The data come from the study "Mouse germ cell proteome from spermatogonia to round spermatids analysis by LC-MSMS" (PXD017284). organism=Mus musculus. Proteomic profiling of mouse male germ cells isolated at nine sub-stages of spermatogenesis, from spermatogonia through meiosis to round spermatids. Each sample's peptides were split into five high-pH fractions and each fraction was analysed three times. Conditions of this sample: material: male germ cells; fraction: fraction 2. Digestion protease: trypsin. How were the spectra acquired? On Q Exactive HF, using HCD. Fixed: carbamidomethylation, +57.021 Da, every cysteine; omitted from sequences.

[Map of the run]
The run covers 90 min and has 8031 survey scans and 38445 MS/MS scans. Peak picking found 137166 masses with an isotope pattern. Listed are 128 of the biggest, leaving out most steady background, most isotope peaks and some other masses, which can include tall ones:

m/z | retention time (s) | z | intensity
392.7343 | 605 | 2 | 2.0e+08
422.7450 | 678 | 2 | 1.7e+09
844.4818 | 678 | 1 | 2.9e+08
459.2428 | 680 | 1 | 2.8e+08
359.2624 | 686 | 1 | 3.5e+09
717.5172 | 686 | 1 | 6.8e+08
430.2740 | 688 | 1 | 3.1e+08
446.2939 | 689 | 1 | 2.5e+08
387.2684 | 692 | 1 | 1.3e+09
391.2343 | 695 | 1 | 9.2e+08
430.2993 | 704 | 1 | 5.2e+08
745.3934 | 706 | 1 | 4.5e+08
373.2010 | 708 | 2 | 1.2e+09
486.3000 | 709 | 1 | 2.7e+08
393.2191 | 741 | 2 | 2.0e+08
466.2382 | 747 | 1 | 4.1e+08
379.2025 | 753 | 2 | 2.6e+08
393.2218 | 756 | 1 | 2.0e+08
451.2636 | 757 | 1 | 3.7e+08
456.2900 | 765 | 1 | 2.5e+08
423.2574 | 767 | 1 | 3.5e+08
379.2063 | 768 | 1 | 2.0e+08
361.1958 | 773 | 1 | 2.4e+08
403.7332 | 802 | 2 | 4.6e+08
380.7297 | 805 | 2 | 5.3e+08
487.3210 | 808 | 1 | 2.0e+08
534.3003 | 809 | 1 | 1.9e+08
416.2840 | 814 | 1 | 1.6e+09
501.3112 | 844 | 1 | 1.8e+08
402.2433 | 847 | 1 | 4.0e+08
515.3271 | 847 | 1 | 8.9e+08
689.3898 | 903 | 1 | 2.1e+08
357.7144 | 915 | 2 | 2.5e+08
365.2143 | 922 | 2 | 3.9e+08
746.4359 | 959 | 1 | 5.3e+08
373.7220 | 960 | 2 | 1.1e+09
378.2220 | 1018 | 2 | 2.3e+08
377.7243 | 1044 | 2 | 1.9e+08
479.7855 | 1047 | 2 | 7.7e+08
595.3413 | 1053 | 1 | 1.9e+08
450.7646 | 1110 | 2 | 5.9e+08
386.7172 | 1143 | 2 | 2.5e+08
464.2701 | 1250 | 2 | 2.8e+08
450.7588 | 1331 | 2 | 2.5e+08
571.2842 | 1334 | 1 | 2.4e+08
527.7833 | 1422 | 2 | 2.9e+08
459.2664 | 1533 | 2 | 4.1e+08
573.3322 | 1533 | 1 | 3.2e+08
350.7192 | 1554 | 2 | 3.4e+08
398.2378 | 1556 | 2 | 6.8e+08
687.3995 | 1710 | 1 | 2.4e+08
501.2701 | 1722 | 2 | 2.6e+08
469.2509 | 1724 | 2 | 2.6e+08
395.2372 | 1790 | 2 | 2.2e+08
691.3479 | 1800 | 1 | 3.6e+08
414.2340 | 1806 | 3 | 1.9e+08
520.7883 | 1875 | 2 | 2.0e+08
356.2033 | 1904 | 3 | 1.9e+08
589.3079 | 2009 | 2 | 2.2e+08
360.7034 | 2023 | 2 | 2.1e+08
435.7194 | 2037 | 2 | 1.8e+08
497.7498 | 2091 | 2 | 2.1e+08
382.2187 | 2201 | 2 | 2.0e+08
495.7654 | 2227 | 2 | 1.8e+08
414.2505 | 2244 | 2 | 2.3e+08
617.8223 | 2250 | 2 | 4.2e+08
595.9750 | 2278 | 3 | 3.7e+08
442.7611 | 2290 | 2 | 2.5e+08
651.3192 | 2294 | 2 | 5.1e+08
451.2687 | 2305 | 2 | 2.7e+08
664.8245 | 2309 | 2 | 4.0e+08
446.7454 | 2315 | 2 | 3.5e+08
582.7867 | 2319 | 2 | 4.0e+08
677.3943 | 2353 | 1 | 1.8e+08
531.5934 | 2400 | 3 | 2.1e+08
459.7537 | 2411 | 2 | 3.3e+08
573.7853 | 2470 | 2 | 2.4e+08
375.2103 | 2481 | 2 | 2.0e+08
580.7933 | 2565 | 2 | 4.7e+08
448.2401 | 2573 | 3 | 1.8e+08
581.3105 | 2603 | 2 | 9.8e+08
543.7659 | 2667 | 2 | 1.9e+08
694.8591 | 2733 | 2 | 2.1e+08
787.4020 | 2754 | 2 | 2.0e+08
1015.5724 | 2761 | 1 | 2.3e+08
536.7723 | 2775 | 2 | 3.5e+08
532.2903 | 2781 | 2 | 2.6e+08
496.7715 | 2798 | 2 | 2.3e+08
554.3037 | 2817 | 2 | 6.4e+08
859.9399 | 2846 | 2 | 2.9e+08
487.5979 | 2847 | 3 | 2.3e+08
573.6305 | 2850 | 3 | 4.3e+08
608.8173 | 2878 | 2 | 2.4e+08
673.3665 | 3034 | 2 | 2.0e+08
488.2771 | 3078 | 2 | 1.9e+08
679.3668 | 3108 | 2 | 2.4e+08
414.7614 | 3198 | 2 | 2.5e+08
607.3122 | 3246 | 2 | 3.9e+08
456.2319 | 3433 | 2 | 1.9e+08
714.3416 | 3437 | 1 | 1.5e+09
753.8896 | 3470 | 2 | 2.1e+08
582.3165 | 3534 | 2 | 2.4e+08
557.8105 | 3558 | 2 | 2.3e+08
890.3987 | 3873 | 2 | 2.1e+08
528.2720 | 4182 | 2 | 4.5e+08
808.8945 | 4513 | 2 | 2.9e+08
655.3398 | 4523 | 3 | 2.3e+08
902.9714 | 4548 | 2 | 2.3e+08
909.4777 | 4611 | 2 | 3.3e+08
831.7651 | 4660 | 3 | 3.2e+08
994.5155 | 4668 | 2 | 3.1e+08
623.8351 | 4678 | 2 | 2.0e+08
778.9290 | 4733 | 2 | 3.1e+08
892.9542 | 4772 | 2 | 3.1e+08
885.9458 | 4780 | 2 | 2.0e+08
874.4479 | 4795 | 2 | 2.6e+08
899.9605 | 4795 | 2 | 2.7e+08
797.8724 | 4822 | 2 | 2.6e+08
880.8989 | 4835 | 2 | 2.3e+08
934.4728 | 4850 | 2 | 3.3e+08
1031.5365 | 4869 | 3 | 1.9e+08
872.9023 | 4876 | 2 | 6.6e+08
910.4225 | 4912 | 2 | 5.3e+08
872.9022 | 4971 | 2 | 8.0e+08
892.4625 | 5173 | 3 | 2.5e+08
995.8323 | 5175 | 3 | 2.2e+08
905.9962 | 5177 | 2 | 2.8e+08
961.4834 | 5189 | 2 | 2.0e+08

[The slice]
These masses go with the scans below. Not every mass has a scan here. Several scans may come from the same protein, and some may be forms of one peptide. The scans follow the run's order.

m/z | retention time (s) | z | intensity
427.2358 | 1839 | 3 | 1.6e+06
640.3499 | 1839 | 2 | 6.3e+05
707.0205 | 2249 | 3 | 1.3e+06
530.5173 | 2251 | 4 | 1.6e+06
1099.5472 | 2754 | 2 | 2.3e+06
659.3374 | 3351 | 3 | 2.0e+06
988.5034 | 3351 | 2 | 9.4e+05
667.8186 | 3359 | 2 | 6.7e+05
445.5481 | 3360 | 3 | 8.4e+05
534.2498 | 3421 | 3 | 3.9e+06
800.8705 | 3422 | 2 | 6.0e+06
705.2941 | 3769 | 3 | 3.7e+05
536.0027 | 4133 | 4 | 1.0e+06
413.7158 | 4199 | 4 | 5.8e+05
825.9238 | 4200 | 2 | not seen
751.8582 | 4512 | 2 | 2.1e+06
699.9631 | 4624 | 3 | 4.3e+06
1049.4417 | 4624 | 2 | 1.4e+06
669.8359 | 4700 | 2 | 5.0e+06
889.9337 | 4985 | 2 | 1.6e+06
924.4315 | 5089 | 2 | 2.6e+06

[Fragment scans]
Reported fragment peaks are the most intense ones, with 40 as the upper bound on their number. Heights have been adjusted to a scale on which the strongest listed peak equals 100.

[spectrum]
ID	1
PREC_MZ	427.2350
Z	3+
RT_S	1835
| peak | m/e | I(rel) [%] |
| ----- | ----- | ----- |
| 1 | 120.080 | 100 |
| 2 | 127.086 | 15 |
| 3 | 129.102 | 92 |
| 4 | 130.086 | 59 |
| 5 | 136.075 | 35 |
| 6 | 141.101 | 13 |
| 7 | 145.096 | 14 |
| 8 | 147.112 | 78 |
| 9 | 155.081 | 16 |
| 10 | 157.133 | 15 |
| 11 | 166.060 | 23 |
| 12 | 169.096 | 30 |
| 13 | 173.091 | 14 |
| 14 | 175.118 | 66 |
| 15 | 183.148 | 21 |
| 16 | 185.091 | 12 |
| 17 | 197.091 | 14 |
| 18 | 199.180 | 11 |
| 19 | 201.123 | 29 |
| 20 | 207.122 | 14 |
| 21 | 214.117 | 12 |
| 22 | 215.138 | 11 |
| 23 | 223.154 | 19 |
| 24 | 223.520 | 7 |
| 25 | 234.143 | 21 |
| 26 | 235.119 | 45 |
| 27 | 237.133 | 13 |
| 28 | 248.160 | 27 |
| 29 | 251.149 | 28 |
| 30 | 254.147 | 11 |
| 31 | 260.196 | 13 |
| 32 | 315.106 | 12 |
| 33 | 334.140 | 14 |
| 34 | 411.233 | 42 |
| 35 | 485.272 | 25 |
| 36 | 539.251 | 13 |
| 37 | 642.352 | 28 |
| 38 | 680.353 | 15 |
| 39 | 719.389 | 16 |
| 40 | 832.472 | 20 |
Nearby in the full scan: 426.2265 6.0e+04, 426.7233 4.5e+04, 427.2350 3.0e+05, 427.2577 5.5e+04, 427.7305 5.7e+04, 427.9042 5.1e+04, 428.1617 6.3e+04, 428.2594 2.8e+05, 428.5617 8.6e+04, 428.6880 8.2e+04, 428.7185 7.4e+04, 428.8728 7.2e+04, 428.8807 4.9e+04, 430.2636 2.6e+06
Potential peptides:
* VNPHLEAGTLTK (confidence 0.99)
Peak assignments:
129.102: y1-H2O+
130.086: y1-NH3+
147.112: y1+
197.091: b2-NH3+
214.117: b2+
248.160: y2+
485.272: y9++
719.389: y7+
832.472: y8+

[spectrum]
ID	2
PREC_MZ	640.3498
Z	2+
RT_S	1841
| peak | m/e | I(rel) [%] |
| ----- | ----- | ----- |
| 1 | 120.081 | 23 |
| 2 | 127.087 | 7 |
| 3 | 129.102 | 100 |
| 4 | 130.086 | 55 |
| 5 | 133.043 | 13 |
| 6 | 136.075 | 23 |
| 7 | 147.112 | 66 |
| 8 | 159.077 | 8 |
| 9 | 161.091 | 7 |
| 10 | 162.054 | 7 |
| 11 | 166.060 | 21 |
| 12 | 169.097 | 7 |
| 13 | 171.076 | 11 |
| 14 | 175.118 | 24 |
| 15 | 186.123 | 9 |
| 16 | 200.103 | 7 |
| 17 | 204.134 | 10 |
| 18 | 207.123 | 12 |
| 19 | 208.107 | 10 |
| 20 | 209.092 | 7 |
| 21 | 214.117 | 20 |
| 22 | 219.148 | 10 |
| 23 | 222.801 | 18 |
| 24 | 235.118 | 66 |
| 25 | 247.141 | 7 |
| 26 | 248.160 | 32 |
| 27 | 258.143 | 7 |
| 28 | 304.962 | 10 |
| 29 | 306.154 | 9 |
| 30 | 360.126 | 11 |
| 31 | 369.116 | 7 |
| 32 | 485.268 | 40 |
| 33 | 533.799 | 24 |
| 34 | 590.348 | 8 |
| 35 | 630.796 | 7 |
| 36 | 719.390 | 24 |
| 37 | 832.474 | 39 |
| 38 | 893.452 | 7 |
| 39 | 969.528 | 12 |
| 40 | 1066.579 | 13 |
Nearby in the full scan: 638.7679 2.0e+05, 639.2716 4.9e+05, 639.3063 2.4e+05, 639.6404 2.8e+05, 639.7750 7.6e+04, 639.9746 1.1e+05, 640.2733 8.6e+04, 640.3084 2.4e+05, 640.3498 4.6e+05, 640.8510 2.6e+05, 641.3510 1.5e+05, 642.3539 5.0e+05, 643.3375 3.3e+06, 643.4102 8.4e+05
Same neutral mass as scan 1, at another charge and at about the same time. The peaks in common include scan 1's b2+, y1+, y2+, y7+, y8+ and y9++.
Potential peptides:
* VNPHLEAGTLTK (confidence 0.99)
Peak assignments:
129.102: y1-H2O+
130.086: y1-NH3+
147.112: y1+
159.077: int GT
186.123: a2+
207.123: int PH-CO
214.117: b2+
235.118: int PH
248.160: y2+
485.268: y9++
533.799: y10++
590.348: y6+
719.390: y7+
832.474: y8+
969.528: y9+
1066.579: y10+

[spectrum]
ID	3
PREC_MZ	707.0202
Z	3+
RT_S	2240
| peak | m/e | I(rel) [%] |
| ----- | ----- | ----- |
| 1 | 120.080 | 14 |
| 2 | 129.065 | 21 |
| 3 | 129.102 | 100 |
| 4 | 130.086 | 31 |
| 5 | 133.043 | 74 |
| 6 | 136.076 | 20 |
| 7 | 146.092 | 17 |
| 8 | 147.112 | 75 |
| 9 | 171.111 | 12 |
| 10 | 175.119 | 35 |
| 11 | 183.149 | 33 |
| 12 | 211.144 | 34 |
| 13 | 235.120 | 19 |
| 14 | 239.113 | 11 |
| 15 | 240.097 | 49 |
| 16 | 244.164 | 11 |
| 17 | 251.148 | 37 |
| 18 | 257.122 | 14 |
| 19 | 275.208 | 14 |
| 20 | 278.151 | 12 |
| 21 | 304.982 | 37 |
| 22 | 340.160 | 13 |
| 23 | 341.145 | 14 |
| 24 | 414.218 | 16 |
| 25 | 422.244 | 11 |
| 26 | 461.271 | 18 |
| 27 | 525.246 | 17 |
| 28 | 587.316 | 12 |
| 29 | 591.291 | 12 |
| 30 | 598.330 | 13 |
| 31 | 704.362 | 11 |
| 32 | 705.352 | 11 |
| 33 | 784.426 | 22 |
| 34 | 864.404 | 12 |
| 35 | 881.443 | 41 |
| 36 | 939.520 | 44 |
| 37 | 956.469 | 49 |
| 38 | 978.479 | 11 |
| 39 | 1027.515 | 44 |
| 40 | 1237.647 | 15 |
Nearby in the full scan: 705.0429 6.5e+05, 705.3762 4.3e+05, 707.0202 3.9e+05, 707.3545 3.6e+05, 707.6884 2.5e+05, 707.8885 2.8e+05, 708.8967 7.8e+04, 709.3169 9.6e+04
Potential peptides:
* QQTPPGLCPLAGN(deam)SVHADKK (confidence 0.98)
Peak assignments:
129.065: int AG
129.102: y1-H2O+
130.086: y1-NH3+
133.043: Imm-C(cam)
147.112: y1+
171.111: int GL
183.149: int PL-CO
211.144: int PL
239.113: b2-H2O+
240.097: b2-NH3+
257.122: b2+
275.208: y2+
340.160: b3-H2O+
341.145: b3-NH3+
461.271: y4+
525.246: int PPGLC
591.291: b6-H2O+
598.330: y5+
704.362: b7-H2O+
705.352: b7-NH3+
784.426: y7+
864.404: b8-H2O+
881.443: y17++
956.469: y9+
978.479: b19-NH3++
1027.515: y10+
1237.647: y12+

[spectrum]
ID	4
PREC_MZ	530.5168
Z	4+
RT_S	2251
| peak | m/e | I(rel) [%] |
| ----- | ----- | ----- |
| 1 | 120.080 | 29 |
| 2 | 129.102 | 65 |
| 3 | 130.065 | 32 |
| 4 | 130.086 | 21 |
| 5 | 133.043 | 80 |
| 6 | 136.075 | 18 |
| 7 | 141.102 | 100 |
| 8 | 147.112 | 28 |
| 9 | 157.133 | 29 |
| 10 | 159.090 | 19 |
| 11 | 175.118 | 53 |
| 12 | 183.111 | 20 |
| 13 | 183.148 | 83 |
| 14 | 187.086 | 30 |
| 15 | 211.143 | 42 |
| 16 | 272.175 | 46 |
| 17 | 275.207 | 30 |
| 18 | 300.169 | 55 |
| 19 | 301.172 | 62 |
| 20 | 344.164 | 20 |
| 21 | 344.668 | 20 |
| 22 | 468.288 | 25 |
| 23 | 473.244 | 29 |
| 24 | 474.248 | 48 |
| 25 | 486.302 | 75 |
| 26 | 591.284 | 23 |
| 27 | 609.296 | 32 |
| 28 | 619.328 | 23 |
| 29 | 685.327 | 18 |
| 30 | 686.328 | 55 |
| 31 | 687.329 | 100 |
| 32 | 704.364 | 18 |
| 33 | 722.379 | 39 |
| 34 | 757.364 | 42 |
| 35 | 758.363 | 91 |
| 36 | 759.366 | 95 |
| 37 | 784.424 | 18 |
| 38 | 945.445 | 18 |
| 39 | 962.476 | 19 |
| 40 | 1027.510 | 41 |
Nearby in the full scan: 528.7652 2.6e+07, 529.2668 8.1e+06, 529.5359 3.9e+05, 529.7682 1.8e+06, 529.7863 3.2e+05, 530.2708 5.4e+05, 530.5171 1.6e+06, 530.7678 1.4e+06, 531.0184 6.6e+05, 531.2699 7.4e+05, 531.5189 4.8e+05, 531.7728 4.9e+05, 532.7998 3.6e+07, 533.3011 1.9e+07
Same neutral mass as scan 3, in a different charge state and at about the same time. The peaks in common include scan 3's y1+, y2+, y7+ and y10+.
Potential peptides:
* QQTPPGLCPLAGN(deam)SVHADKK (confidence 0.85)
Peak assignments:
129.102: y1-H2O+
130.086: y1-NH3+
133.043: Imm-C(cam)
147.112: y1+
275.207: y2+
591.284: b6-H2O+
609.296: b6+
619.328: y12++
704.364: b7-H2O+
722.379: b7+
784.424: y7+
1027.510: y10+

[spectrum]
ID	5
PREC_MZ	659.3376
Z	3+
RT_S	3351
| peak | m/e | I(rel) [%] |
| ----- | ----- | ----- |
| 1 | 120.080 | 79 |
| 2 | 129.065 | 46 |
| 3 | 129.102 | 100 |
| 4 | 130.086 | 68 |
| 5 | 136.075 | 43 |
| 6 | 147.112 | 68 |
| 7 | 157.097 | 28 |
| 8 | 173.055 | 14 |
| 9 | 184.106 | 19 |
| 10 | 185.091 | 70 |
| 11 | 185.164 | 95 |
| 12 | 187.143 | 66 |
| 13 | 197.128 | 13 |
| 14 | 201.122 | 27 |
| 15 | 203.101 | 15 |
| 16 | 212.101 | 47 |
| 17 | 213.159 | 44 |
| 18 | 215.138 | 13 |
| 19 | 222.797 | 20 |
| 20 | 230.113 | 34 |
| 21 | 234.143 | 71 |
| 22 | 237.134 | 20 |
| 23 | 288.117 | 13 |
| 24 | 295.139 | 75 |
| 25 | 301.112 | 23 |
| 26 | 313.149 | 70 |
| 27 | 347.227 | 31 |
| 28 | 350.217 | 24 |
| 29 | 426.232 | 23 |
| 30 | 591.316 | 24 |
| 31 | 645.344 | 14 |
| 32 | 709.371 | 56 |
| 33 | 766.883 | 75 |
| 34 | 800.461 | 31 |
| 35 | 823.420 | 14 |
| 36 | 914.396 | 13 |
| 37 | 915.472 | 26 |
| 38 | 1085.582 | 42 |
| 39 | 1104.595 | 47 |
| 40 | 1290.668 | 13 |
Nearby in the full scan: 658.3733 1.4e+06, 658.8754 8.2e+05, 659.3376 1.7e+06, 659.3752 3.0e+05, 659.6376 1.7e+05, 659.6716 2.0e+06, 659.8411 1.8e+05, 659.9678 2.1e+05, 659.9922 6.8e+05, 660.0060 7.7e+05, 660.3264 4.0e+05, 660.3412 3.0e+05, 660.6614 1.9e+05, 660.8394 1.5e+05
Potential peptides:
* GATTIDGAGFGIDRPAELSK (confidence 0.99)
Peak assignments:
120.080: Imm-F
129.065: b2+
129.102: y1-H2O+
130.086: y1-NH3+
147.112: y1+
173.055: int DG
185.091: int TT-H2O
187.143: int TI-CO
197.128: int TI-H2O
201.122: int LS
203.101: int TT
212.101: b3-H2O+
215.138: int TI
230.113: b3+
234.143: y2+
301.112: int DGAG
313.149: b4-H2O+
347.227: y3+
426.232: b5-H2O+
645.344: y12++
709.371: y14++
766.883: y15++
800.461: y7+
823.420: y16++
915.472: y8+
1085.582: y10+

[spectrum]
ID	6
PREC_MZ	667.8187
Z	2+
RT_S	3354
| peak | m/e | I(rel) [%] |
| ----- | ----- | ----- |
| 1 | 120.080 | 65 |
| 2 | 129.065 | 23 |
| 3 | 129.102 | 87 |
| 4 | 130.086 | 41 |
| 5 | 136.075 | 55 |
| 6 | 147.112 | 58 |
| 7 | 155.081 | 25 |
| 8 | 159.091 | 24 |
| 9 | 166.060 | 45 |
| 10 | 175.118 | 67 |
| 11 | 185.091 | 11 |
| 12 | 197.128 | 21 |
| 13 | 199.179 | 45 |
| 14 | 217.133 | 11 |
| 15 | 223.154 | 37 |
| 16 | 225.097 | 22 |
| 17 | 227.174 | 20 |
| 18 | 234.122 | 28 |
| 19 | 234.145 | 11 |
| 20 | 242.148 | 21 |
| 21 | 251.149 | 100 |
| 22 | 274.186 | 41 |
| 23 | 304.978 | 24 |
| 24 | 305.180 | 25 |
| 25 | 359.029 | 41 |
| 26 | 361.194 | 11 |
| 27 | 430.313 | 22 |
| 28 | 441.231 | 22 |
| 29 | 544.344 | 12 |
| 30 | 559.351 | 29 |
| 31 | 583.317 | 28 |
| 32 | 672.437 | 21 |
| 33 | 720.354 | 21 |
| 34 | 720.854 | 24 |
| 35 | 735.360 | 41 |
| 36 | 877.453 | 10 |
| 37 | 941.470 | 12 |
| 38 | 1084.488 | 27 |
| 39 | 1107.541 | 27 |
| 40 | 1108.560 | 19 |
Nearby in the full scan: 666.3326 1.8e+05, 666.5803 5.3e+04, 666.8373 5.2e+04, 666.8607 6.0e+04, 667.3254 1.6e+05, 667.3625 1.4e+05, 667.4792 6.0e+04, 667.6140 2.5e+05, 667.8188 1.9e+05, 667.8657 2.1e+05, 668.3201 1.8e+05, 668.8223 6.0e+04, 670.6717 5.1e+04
Potential peptides:
* LHSFDPFADASK (confidence 0.90)
Peak assignments:
120.080: Imm-F
129.102: y1-H2O+
130.086: y1-NH3+
147.112: y1+
223.154: a2+
234.145: y2+
251.149: b2+
305.180: y3+
735.360: y7+
1084.488: y10+

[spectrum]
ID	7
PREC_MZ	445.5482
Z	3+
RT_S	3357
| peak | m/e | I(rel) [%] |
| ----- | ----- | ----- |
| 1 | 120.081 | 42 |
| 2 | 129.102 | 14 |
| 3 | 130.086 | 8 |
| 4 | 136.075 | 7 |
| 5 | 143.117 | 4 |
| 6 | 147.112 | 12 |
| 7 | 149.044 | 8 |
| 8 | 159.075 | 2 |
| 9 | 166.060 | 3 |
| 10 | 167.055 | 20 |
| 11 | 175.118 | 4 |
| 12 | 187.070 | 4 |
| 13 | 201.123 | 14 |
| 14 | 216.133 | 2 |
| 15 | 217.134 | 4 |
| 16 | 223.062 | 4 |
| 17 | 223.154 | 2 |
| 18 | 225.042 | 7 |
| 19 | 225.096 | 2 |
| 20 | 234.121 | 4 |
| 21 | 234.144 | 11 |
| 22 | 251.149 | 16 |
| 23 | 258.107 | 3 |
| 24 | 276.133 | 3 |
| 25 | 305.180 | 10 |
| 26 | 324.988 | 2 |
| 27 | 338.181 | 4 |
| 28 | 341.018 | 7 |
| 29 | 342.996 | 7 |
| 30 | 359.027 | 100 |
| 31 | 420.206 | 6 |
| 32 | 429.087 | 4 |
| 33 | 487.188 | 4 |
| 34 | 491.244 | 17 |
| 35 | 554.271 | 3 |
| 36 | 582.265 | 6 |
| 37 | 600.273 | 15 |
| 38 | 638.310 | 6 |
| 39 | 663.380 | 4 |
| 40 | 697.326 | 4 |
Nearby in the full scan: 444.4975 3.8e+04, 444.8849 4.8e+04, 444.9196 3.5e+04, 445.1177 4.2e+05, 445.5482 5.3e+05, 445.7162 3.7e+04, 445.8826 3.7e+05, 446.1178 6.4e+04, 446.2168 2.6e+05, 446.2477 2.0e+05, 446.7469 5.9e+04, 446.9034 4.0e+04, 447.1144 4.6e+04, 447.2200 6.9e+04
The same neutral mass as scan 6, in a different charge state and at about the same time. Recurring here: scan 6's b2+, y1+, y2+ and y3+.
Potential peptides:
* LHSFDPFADASK (confidence 0.99)
Peak assignments:
120.081: Imm-F
129.102: y1-H2O+
130.086: y1-NH3+
147.112: y1+
159.075: int AS
187.070: int AD
216.133: y2-H2O+
223.154: a2+
225.096: int HS
234.121: b4-H2O++
234.144: y2+
251.149: b2+
258.107: int ADA
305.180: y3+
338.181: b3+
420.206: y4+
487.188: int HSFD
491.244: y5+
582.265: b5-H2O+
600.273: b5+
638.310: y6+
697.326: b6+

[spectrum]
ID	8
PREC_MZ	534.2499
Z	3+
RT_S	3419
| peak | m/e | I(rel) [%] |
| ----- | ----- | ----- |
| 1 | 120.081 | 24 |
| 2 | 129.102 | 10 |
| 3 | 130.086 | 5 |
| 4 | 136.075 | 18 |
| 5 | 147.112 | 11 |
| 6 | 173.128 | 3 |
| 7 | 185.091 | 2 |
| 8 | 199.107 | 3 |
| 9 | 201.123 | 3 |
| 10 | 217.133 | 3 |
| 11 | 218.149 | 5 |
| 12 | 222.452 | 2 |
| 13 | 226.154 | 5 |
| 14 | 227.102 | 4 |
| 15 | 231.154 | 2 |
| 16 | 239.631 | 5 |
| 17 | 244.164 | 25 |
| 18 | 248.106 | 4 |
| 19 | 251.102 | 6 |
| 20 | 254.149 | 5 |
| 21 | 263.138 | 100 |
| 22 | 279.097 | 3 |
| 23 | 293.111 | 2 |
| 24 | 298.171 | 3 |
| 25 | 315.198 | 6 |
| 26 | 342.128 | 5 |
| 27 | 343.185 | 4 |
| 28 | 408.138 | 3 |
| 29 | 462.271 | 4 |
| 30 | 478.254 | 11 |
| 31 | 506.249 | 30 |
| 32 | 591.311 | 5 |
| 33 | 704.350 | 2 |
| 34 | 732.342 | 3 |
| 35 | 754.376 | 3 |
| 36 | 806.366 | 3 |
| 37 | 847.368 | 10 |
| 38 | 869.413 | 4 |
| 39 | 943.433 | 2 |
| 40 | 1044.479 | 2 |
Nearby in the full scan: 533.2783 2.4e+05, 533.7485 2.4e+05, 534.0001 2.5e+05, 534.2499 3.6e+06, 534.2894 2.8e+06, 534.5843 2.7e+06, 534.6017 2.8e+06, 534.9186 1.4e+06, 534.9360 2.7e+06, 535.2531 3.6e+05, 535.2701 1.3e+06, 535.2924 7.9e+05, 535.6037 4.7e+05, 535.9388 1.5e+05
Potential peptides:
* RWYPEDYEFAPK (confidence 0.99)
Peak assignments:
120.081: Imm-F
129.102: y1-H2O+
130.086: y1-NH3+
136.075: Imm-Y
147.112: y1+
199.107: int PE-CO
226.154: y2-H2O+
227.102: int PE
244.164: y2+
251.102: int DY-CO
279.097: int DY
293.111: int YE
298.171: y3-NH3+
315.198: y3+
342.128: int PED
343.185: b2+
408.138: int EDY
462.271: y4+
478.254: a3+
506.249: b3+
591.311: y5+
704.350: a5+
732.342: b5+
754.376: y6+
847.368: b6+

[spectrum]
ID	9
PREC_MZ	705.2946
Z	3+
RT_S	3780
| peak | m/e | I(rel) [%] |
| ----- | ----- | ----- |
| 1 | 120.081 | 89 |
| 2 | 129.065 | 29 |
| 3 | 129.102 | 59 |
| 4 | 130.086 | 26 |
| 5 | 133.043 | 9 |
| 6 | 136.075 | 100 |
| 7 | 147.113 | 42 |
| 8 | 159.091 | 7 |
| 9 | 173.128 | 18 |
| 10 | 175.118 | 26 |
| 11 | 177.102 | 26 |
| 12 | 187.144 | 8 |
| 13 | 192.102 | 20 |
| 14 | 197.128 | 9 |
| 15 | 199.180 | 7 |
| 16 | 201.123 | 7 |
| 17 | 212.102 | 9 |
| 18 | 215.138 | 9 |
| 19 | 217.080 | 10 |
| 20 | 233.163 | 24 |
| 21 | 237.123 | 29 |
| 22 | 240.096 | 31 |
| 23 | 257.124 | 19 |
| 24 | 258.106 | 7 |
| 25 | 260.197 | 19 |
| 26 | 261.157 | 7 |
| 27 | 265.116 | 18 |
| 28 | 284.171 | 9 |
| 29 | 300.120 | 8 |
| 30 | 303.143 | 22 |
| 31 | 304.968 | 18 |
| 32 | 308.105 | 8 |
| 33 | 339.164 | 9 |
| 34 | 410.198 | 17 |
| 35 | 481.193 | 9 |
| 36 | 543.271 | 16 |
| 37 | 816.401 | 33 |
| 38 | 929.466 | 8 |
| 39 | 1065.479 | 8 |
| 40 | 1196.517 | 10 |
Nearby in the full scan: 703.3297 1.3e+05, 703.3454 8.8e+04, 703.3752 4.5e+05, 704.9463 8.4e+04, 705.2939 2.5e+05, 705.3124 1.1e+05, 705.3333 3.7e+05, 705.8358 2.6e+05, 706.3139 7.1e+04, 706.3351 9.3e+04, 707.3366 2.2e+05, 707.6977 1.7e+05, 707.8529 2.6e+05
Potential peptides:
* EQQEM(ox)QQMYDMIMQHK (confidence 0.80)
* EQQEMQQM(ox)YDMIMQHK (confidence 0.10)
Peak assignments (best match):
129.102: y1-H2O+
130.086: y1-NH3+
136.075: Imm-Y
147.113: y1+
240.096: b2-H2O+
258.106: b2+
284.171: y2+
543.271: y4+
1065.479: y8+
1196.517: y9+

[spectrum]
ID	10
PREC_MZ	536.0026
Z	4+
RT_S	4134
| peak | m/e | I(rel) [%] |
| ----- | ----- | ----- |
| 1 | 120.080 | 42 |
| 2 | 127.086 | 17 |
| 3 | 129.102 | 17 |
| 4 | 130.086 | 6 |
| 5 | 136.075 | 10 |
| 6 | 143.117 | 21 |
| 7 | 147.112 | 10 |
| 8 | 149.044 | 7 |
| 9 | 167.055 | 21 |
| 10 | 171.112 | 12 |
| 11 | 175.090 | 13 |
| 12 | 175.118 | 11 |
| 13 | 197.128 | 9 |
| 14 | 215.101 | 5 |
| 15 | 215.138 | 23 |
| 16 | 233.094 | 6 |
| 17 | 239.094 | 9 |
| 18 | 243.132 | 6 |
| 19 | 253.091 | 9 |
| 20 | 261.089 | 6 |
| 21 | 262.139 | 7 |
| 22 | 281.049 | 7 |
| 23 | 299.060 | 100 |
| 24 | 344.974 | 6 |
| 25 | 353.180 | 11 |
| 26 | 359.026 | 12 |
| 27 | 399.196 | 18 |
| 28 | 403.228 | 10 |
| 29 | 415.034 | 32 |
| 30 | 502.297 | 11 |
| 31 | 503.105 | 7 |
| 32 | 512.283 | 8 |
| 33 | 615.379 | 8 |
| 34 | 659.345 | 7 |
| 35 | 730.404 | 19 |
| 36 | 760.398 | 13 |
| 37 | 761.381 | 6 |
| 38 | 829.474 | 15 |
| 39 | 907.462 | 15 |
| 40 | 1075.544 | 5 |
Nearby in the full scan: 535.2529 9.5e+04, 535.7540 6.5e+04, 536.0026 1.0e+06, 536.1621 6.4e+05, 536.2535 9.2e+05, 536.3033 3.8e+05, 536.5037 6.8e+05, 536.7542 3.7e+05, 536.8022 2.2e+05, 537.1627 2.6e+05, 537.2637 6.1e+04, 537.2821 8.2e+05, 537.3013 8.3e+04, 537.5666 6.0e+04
Potential peptides:
* VAMEDYKDNPAFTFLHDK (confidence 0.99)
Peak assignments:
120.080: Imm-F
129.102: y1-H2O+
130.086: y1-NH3+
136.075: Imm-Y
143.117: a2+
147.112: y1+
171.112: b2+
262.139: y2+
399.196: y3+
512.283: y4+
659.345: y5+
760.398: y6+
907.462: y7+
1075.544: y9+

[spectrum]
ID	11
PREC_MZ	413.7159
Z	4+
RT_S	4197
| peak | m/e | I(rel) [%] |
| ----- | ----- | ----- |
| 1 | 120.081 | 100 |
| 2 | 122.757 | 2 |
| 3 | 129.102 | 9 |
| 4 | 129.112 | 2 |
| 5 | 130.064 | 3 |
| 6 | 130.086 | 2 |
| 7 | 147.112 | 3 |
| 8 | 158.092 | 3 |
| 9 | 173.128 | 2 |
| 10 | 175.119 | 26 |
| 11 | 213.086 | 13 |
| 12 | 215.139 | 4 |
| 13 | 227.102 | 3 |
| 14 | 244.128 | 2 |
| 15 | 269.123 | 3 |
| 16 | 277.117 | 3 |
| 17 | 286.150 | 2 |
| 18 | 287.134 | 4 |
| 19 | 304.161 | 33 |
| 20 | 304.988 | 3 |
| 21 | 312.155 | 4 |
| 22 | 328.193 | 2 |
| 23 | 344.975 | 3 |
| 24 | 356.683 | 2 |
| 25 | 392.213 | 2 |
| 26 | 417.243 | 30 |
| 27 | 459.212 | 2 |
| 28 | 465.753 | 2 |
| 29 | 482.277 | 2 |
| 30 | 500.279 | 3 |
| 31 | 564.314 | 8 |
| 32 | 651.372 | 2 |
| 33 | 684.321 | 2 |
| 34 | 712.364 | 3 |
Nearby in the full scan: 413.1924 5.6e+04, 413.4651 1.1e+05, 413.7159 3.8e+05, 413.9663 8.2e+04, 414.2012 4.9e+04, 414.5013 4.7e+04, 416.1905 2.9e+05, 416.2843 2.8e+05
Potential peptides:
* KDKQPDVFEFLER selected as M+1 (confidence 0.99)
Peak assignments:
120.081: Imm-F
129.112: Imm-R
158.092: y1-NH3+
175.119: y1+
213.086: int PD
227.102: b2-NH3+
244.128: b2+
277.117: int FE
286.150: y2-H2O+
287.134: y2-NH3+
304.161: y2+
312.155: int PDV
356.683: b6++
417.243: y3+
482.277: b4-H2O+
500.279: b4+
564.314: y4+
712.364: b6+

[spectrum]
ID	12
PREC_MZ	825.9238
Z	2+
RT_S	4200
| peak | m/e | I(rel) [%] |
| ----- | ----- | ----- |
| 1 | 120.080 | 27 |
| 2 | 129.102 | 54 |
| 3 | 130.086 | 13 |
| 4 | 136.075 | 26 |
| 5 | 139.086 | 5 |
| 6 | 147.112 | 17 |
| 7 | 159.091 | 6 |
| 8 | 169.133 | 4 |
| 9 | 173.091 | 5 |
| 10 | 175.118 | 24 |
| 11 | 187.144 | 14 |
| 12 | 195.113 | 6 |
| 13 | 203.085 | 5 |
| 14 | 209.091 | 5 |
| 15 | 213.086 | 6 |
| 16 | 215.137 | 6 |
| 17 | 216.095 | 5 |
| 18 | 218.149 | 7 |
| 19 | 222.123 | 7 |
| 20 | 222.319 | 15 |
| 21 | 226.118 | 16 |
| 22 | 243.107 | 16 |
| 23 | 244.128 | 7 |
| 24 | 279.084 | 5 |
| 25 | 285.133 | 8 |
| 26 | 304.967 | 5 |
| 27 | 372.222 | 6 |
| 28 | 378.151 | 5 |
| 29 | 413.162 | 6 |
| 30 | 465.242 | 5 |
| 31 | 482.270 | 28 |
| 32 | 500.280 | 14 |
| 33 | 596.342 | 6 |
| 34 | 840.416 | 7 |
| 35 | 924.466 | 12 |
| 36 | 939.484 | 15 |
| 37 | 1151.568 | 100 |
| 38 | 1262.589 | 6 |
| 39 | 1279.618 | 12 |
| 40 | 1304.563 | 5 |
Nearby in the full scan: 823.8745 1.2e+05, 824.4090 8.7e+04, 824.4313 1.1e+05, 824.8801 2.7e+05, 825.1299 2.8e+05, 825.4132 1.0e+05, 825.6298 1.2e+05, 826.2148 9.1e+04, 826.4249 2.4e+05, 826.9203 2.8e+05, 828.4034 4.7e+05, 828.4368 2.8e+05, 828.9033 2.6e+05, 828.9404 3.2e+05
Potential peptides:
* KDKQPDVFEFLER (confidence 0.99)
Peak assignments:
120.080: Imm-F
175.118: y1+
213.086: int PD
226.118: b2-H2O+
244.128: b2+
372.222: b3+
482.270: b4-H2O+
500.280: b4+
840.416: y6+
939.484: y7+
1151.568: y9+
1262.589: y10-NH3+
1279.618: y10+

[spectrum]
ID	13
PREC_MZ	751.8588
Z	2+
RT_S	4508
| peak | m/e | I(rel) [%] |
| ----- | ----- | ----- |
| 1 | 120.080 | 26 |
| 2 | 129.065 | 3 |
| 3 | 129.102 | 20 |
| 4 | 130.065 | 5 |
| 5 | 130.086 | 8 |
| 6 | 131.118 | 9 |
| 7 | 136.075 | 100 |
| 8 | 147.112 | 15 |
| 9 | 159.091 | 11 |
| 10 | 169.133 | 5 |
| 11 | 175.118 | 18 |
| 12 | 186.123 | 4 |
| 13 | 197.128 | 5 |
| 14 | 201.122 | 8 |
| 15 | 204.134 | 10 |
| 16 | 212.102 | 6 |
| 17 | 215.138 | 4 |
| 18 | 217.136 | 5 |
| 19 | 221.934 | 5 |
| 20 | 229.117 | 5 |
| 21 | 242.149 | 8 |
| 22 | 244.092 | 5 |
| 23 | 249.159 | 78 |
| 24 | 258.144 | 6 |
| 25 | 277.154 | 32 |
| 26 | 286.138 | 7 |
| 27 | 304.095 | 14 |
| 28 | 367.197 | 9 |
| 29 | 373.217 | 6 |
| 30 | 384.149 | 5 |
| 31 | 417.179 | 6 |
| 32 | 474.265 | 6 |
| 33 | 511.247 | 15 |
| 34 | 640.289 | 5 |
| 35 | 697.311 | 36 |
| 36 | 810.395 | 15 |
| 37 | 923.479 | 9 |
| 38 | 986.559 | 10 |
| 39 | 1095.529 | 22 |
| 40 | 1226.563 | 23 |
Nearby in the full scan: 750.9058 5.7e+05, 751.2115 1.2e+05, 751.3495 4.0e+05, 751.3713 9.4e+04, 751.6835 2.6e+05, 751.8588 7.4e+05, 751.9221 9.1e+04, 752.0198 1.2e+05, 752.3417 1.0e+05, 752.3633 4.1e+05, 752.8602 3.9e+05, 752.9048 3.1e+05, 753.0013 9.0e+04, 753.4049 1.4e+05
Potential peptides:
* YLMGDLLGEGSYGK (confidence 0.99)
Peak assignments:
129.102: y1-H2O+
130.086: y1-NH3+
136.075: Imm-Y
147.112: y1+
186.123: y2-H2O+
201.122: int DL-CO
204.134: y2+
229.117: int DL
244.092: int GEG
249.159: a2+
277.154: b2+
286.138: int GDL
304.095: int MGD
367.197: y3+
417.179: int LMGD
511.247: y5+
640.289: y6+
697.311: y7+
810.395: y8+
923.479: y9+
1095.529: y11+
1226.563: y12+

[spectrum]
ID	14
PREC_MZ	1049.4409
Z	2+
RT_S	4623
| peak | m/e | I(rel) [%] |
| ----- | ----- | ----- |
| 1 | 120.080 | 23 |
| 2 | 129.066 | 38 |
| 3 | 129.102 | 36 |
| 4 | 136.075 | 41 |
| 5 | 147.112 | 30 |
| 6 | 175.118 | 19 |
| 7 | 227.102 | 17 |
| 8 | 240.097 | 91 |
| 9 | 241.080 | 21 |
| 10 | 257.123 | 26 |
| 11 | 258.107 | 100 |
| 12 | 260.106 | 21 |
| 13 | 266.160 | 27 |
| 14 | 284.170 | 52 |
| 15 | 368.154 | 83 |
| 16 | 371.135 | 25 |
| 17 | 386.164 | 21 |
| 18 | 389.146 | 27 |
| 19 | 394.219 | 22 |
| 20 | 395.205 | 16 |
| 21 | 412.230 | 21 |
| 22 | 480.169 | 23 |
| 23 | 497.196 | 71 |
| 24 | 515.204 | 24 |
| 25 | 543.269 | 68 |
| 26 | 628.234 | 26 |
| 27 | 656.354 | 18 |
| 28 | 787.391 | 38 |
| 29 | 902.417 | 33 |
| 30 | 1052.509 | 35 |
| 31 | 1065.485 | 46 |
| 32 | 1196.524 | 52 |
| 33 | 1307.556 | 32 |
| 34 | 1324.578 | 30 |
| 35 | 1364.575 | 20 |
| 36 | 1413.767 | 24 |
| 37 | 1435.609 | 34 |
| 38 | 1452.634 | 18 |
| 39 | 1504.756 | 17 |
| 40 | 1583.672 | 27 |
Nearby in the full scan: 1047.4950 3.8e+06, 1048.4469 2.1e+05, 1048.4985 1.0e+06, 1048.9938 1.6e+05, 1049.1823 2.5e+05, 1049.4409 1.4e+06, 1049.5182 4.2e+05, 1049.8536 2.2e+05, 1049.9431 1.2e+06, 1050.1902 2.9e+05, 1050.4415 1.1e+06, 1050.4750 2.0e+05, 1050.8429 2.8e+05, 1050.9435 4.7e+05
Potential peptides:
* EQQEMQQMYDMIMQHK (confidence 0.99)
Peak assignments:
129.102: y1-H2O+
136.075: Imm-Y
147.112: y1+
240.097: b2-H2O+
241.080: b2-NH3+
257.123: int QQ
258.107: b2+
260.106: int MQ
266.160: y2-H2O+
284.170: y2+
368.154: b3-H2O+
371.135: int QEM-H2O
386.164: b3+
389.146: int QEM
394.219: y3-H2O+
395.205: y3-NH3+
412.230: y3+
497.196: b4-H2O+
515.204: b4+
543.269: y4+
628.234: b5-H2O+
656.354: y5+
787.391: y6+
902.417: y7+
1065.485: y8+
1196.524: y9+
1307.556: y10-NH3+
1324.578: y10+
1435.609: y11-NH3+
1452.634: y11+
1583.672: y12+

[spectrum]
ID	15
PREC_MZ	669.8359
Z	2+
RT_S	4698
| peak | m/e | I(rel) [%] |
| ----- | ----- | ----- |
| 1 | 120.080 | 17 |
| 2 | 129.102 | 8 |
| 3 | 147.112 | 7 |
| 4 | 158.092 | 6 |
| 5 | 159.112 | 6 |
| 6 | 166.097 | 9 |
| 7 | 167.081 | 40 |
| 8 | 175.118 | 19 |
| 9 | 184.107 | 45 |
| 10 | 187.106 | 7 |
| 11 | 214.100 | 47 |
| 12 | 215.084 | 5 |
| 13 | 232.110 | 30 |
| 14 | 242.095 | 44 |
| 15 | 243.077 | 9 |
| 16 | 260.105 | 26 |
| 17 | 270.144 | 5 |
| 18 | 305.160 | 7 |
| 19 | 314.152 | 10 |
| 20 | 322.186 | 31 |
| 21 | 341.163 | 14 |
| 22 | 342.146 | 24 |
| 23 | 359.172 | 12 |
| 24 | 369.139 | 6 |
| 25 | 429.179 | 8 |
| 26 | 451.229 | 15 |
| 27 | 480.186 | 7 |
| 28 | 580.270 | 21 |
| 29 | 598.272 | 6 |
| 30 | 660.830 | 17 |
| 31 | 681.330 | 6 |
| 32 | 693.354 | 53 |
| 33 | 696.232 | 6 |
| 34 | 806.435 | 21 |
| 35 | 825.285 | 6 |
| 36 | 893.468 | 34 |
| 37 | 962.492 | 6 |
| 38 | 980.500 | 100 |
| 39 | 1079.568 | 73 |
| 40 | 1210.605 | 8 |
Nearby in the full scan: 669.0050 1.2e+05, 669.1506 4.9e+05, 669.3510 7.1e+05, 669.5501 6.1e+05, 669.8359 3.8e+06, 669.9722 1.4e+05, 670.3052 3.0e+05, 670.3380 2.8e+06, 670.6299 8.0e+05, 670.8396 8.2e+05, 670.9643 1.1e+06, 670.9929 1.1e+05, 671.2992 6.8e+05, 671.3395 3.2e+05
Potential peptides:
* QMVSSILEEFR (confidence 0.99)
Peak assignments:
120.080: Imm-F
158.092: y1-NH3+
159.112: int VS-CO
175.118: y1+
187.106: int VS
232.110: a2+
242.095: b2-H2O+
243.077: b2-NH3+
260.105: b2+
305.160: y2-NH3+
322.186: y2+
341.163: b3-H2O+
342.146: b3-NH3+
359.172: b3+
429.179: b4-NH3+
451.229: y3+
580.270: y4+
660.830: parent-H2O++
693.354: y5+
806.435: y6+
893.468: y7+
962.492: y8-H2O+
980.500: y8+
1079.568: y9+
1210.605: y10+

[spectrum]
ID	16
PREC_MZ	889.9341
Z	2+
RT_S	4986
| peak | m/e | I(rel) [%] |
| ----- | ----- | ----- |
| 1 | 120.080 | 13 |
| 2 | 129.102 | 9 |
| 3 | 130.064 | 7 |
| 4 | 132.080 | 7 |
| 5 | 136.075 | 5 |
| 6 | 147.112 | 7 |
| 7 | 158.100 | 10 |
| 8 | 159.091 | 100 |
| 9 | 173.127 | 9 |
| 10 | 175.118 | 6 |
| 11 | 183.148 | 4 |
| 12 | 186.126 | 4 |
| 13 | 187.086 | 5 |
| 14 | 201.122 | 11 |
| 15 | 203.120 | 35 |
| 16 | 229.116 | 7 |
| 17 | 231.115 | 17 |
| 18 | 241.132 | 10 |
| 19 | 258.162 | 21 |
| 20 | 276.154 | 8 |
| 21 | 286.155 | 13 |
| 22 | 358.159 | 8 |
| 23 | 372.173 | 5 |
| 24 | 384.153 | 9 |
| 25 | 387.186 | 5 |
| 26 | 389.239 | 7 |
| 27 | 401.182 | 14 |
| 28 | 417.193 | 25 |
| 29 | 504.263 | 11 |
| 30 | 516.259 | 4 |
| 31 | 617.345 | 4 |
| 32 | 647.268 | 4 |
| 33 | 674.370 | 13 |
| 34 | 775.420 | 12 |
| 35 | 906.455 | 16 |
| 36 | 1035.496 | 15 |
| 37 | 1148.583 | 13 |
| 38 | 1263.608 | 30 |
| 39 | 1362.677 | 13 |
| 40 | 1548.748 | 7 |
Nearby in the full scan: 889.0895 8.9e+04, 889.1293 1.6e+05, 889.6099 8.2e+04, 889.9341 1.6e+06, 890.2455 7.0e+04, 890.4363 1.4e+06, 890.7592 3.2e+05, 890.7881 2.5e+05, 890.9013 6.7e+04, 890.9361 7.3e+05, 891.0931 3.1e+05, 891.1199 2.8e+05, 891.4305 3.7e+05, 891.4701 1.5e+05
Potential peptides:
* MVWVDLEMTGLDIEK (confidence 0.99)
Peak assignments:
129.102: y1-H2O+
147.112: y1+
159.091: Imm-W
201.122: int DL-CO
203.120: a2+
229.116: int DL
231.115: b2+
276.154: y2+
286.155: int VW
358.159: int DLE
387.186: int TGLD
389.239: y3+
401.182: int WVD
417.193: b3+
504.263: y4+
516.259: b4+
617.345: y5+
674.370: y6+
775.420: y7+
906.455: y8+
1035.496: y9+
1148.583: y10+
1263.608: y11+
1362.677: y12+
1548.748: y13+

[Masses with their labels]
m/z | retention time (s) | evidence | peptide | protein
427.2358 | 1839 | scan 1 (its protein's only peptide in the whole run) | VNPHLEAGTLTK | Neurl4 (rests on one peptide)
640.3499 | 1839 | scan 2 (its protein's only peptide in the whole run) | VNPHLEAGTLTK | Neurl4 (rests on one peptide)
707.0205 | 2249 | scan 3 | QQTPPGLCPLAGN(deam)SVHADKK | Rexo2
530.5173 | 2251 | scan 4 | QQTPPGLCPLAGN(deam)SVHADKK | Rexo2
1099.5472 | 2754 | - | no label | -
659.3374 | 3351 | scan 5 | GATTIDGAGFGIDRPAELSK | Sugp1
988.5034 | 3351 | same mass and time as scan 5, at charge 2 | GATTIDGAGFGIDRPAELSK | Sugp1
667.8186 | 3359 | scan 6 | LHSFDPFADASK | Eif1
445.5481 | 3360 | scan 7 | LHSFDPFADASK | Eif1
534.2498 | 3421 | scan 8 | RWYPEDYEFAPK | Rexo2
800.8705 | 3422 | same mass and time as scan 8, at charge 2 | RWYPEDYEFAPK | Rexo2
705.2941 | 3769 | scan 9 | EQQEM(ox)QQMYDMIMQHK (site uncertain) | Sugp1
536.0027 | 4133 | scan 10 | VAMEDYKDNPAFTFLHDK | Sugp1
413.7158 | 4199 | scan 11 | KDKQPDVFEFLER selected as M+1 | Cebpz
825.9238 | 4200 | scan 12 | KDKQPDVFEFLER | Cebpz
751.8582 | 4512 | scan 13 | YLMGDLLGEGSYGK | Stk11
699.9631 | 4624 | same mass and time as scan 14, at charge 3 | EQQEMQQMYDMIMQHK | Sugp1
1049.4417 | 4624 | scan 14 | EQQEMQQMYDMIMQHK | Sugp1
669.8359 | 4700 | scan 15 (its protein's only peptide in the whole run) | QMVSSILEEFR | Zyg11a (rests on one peptide)
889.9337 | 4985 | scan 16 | MVWVDLEMTGLDIEK | Rexo2
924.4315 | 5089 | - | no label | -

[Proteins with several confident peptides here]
- Scans 3, 4, 8 and 16: 3 peptides of Oligoribonuclease, mitochondrial (Rexo2, Q9D8S4). These scans cover residues 43-57, 130-149 and 178-189 of its 237 residues.
- Scans 5, 9, 10 and 14: 3 peptides of SURP and G-patch domain-containing protein 1 (Sugp1, Q8CH02). These scans cover residues 205-222, 445-460 and 593-612 of its 643 residues.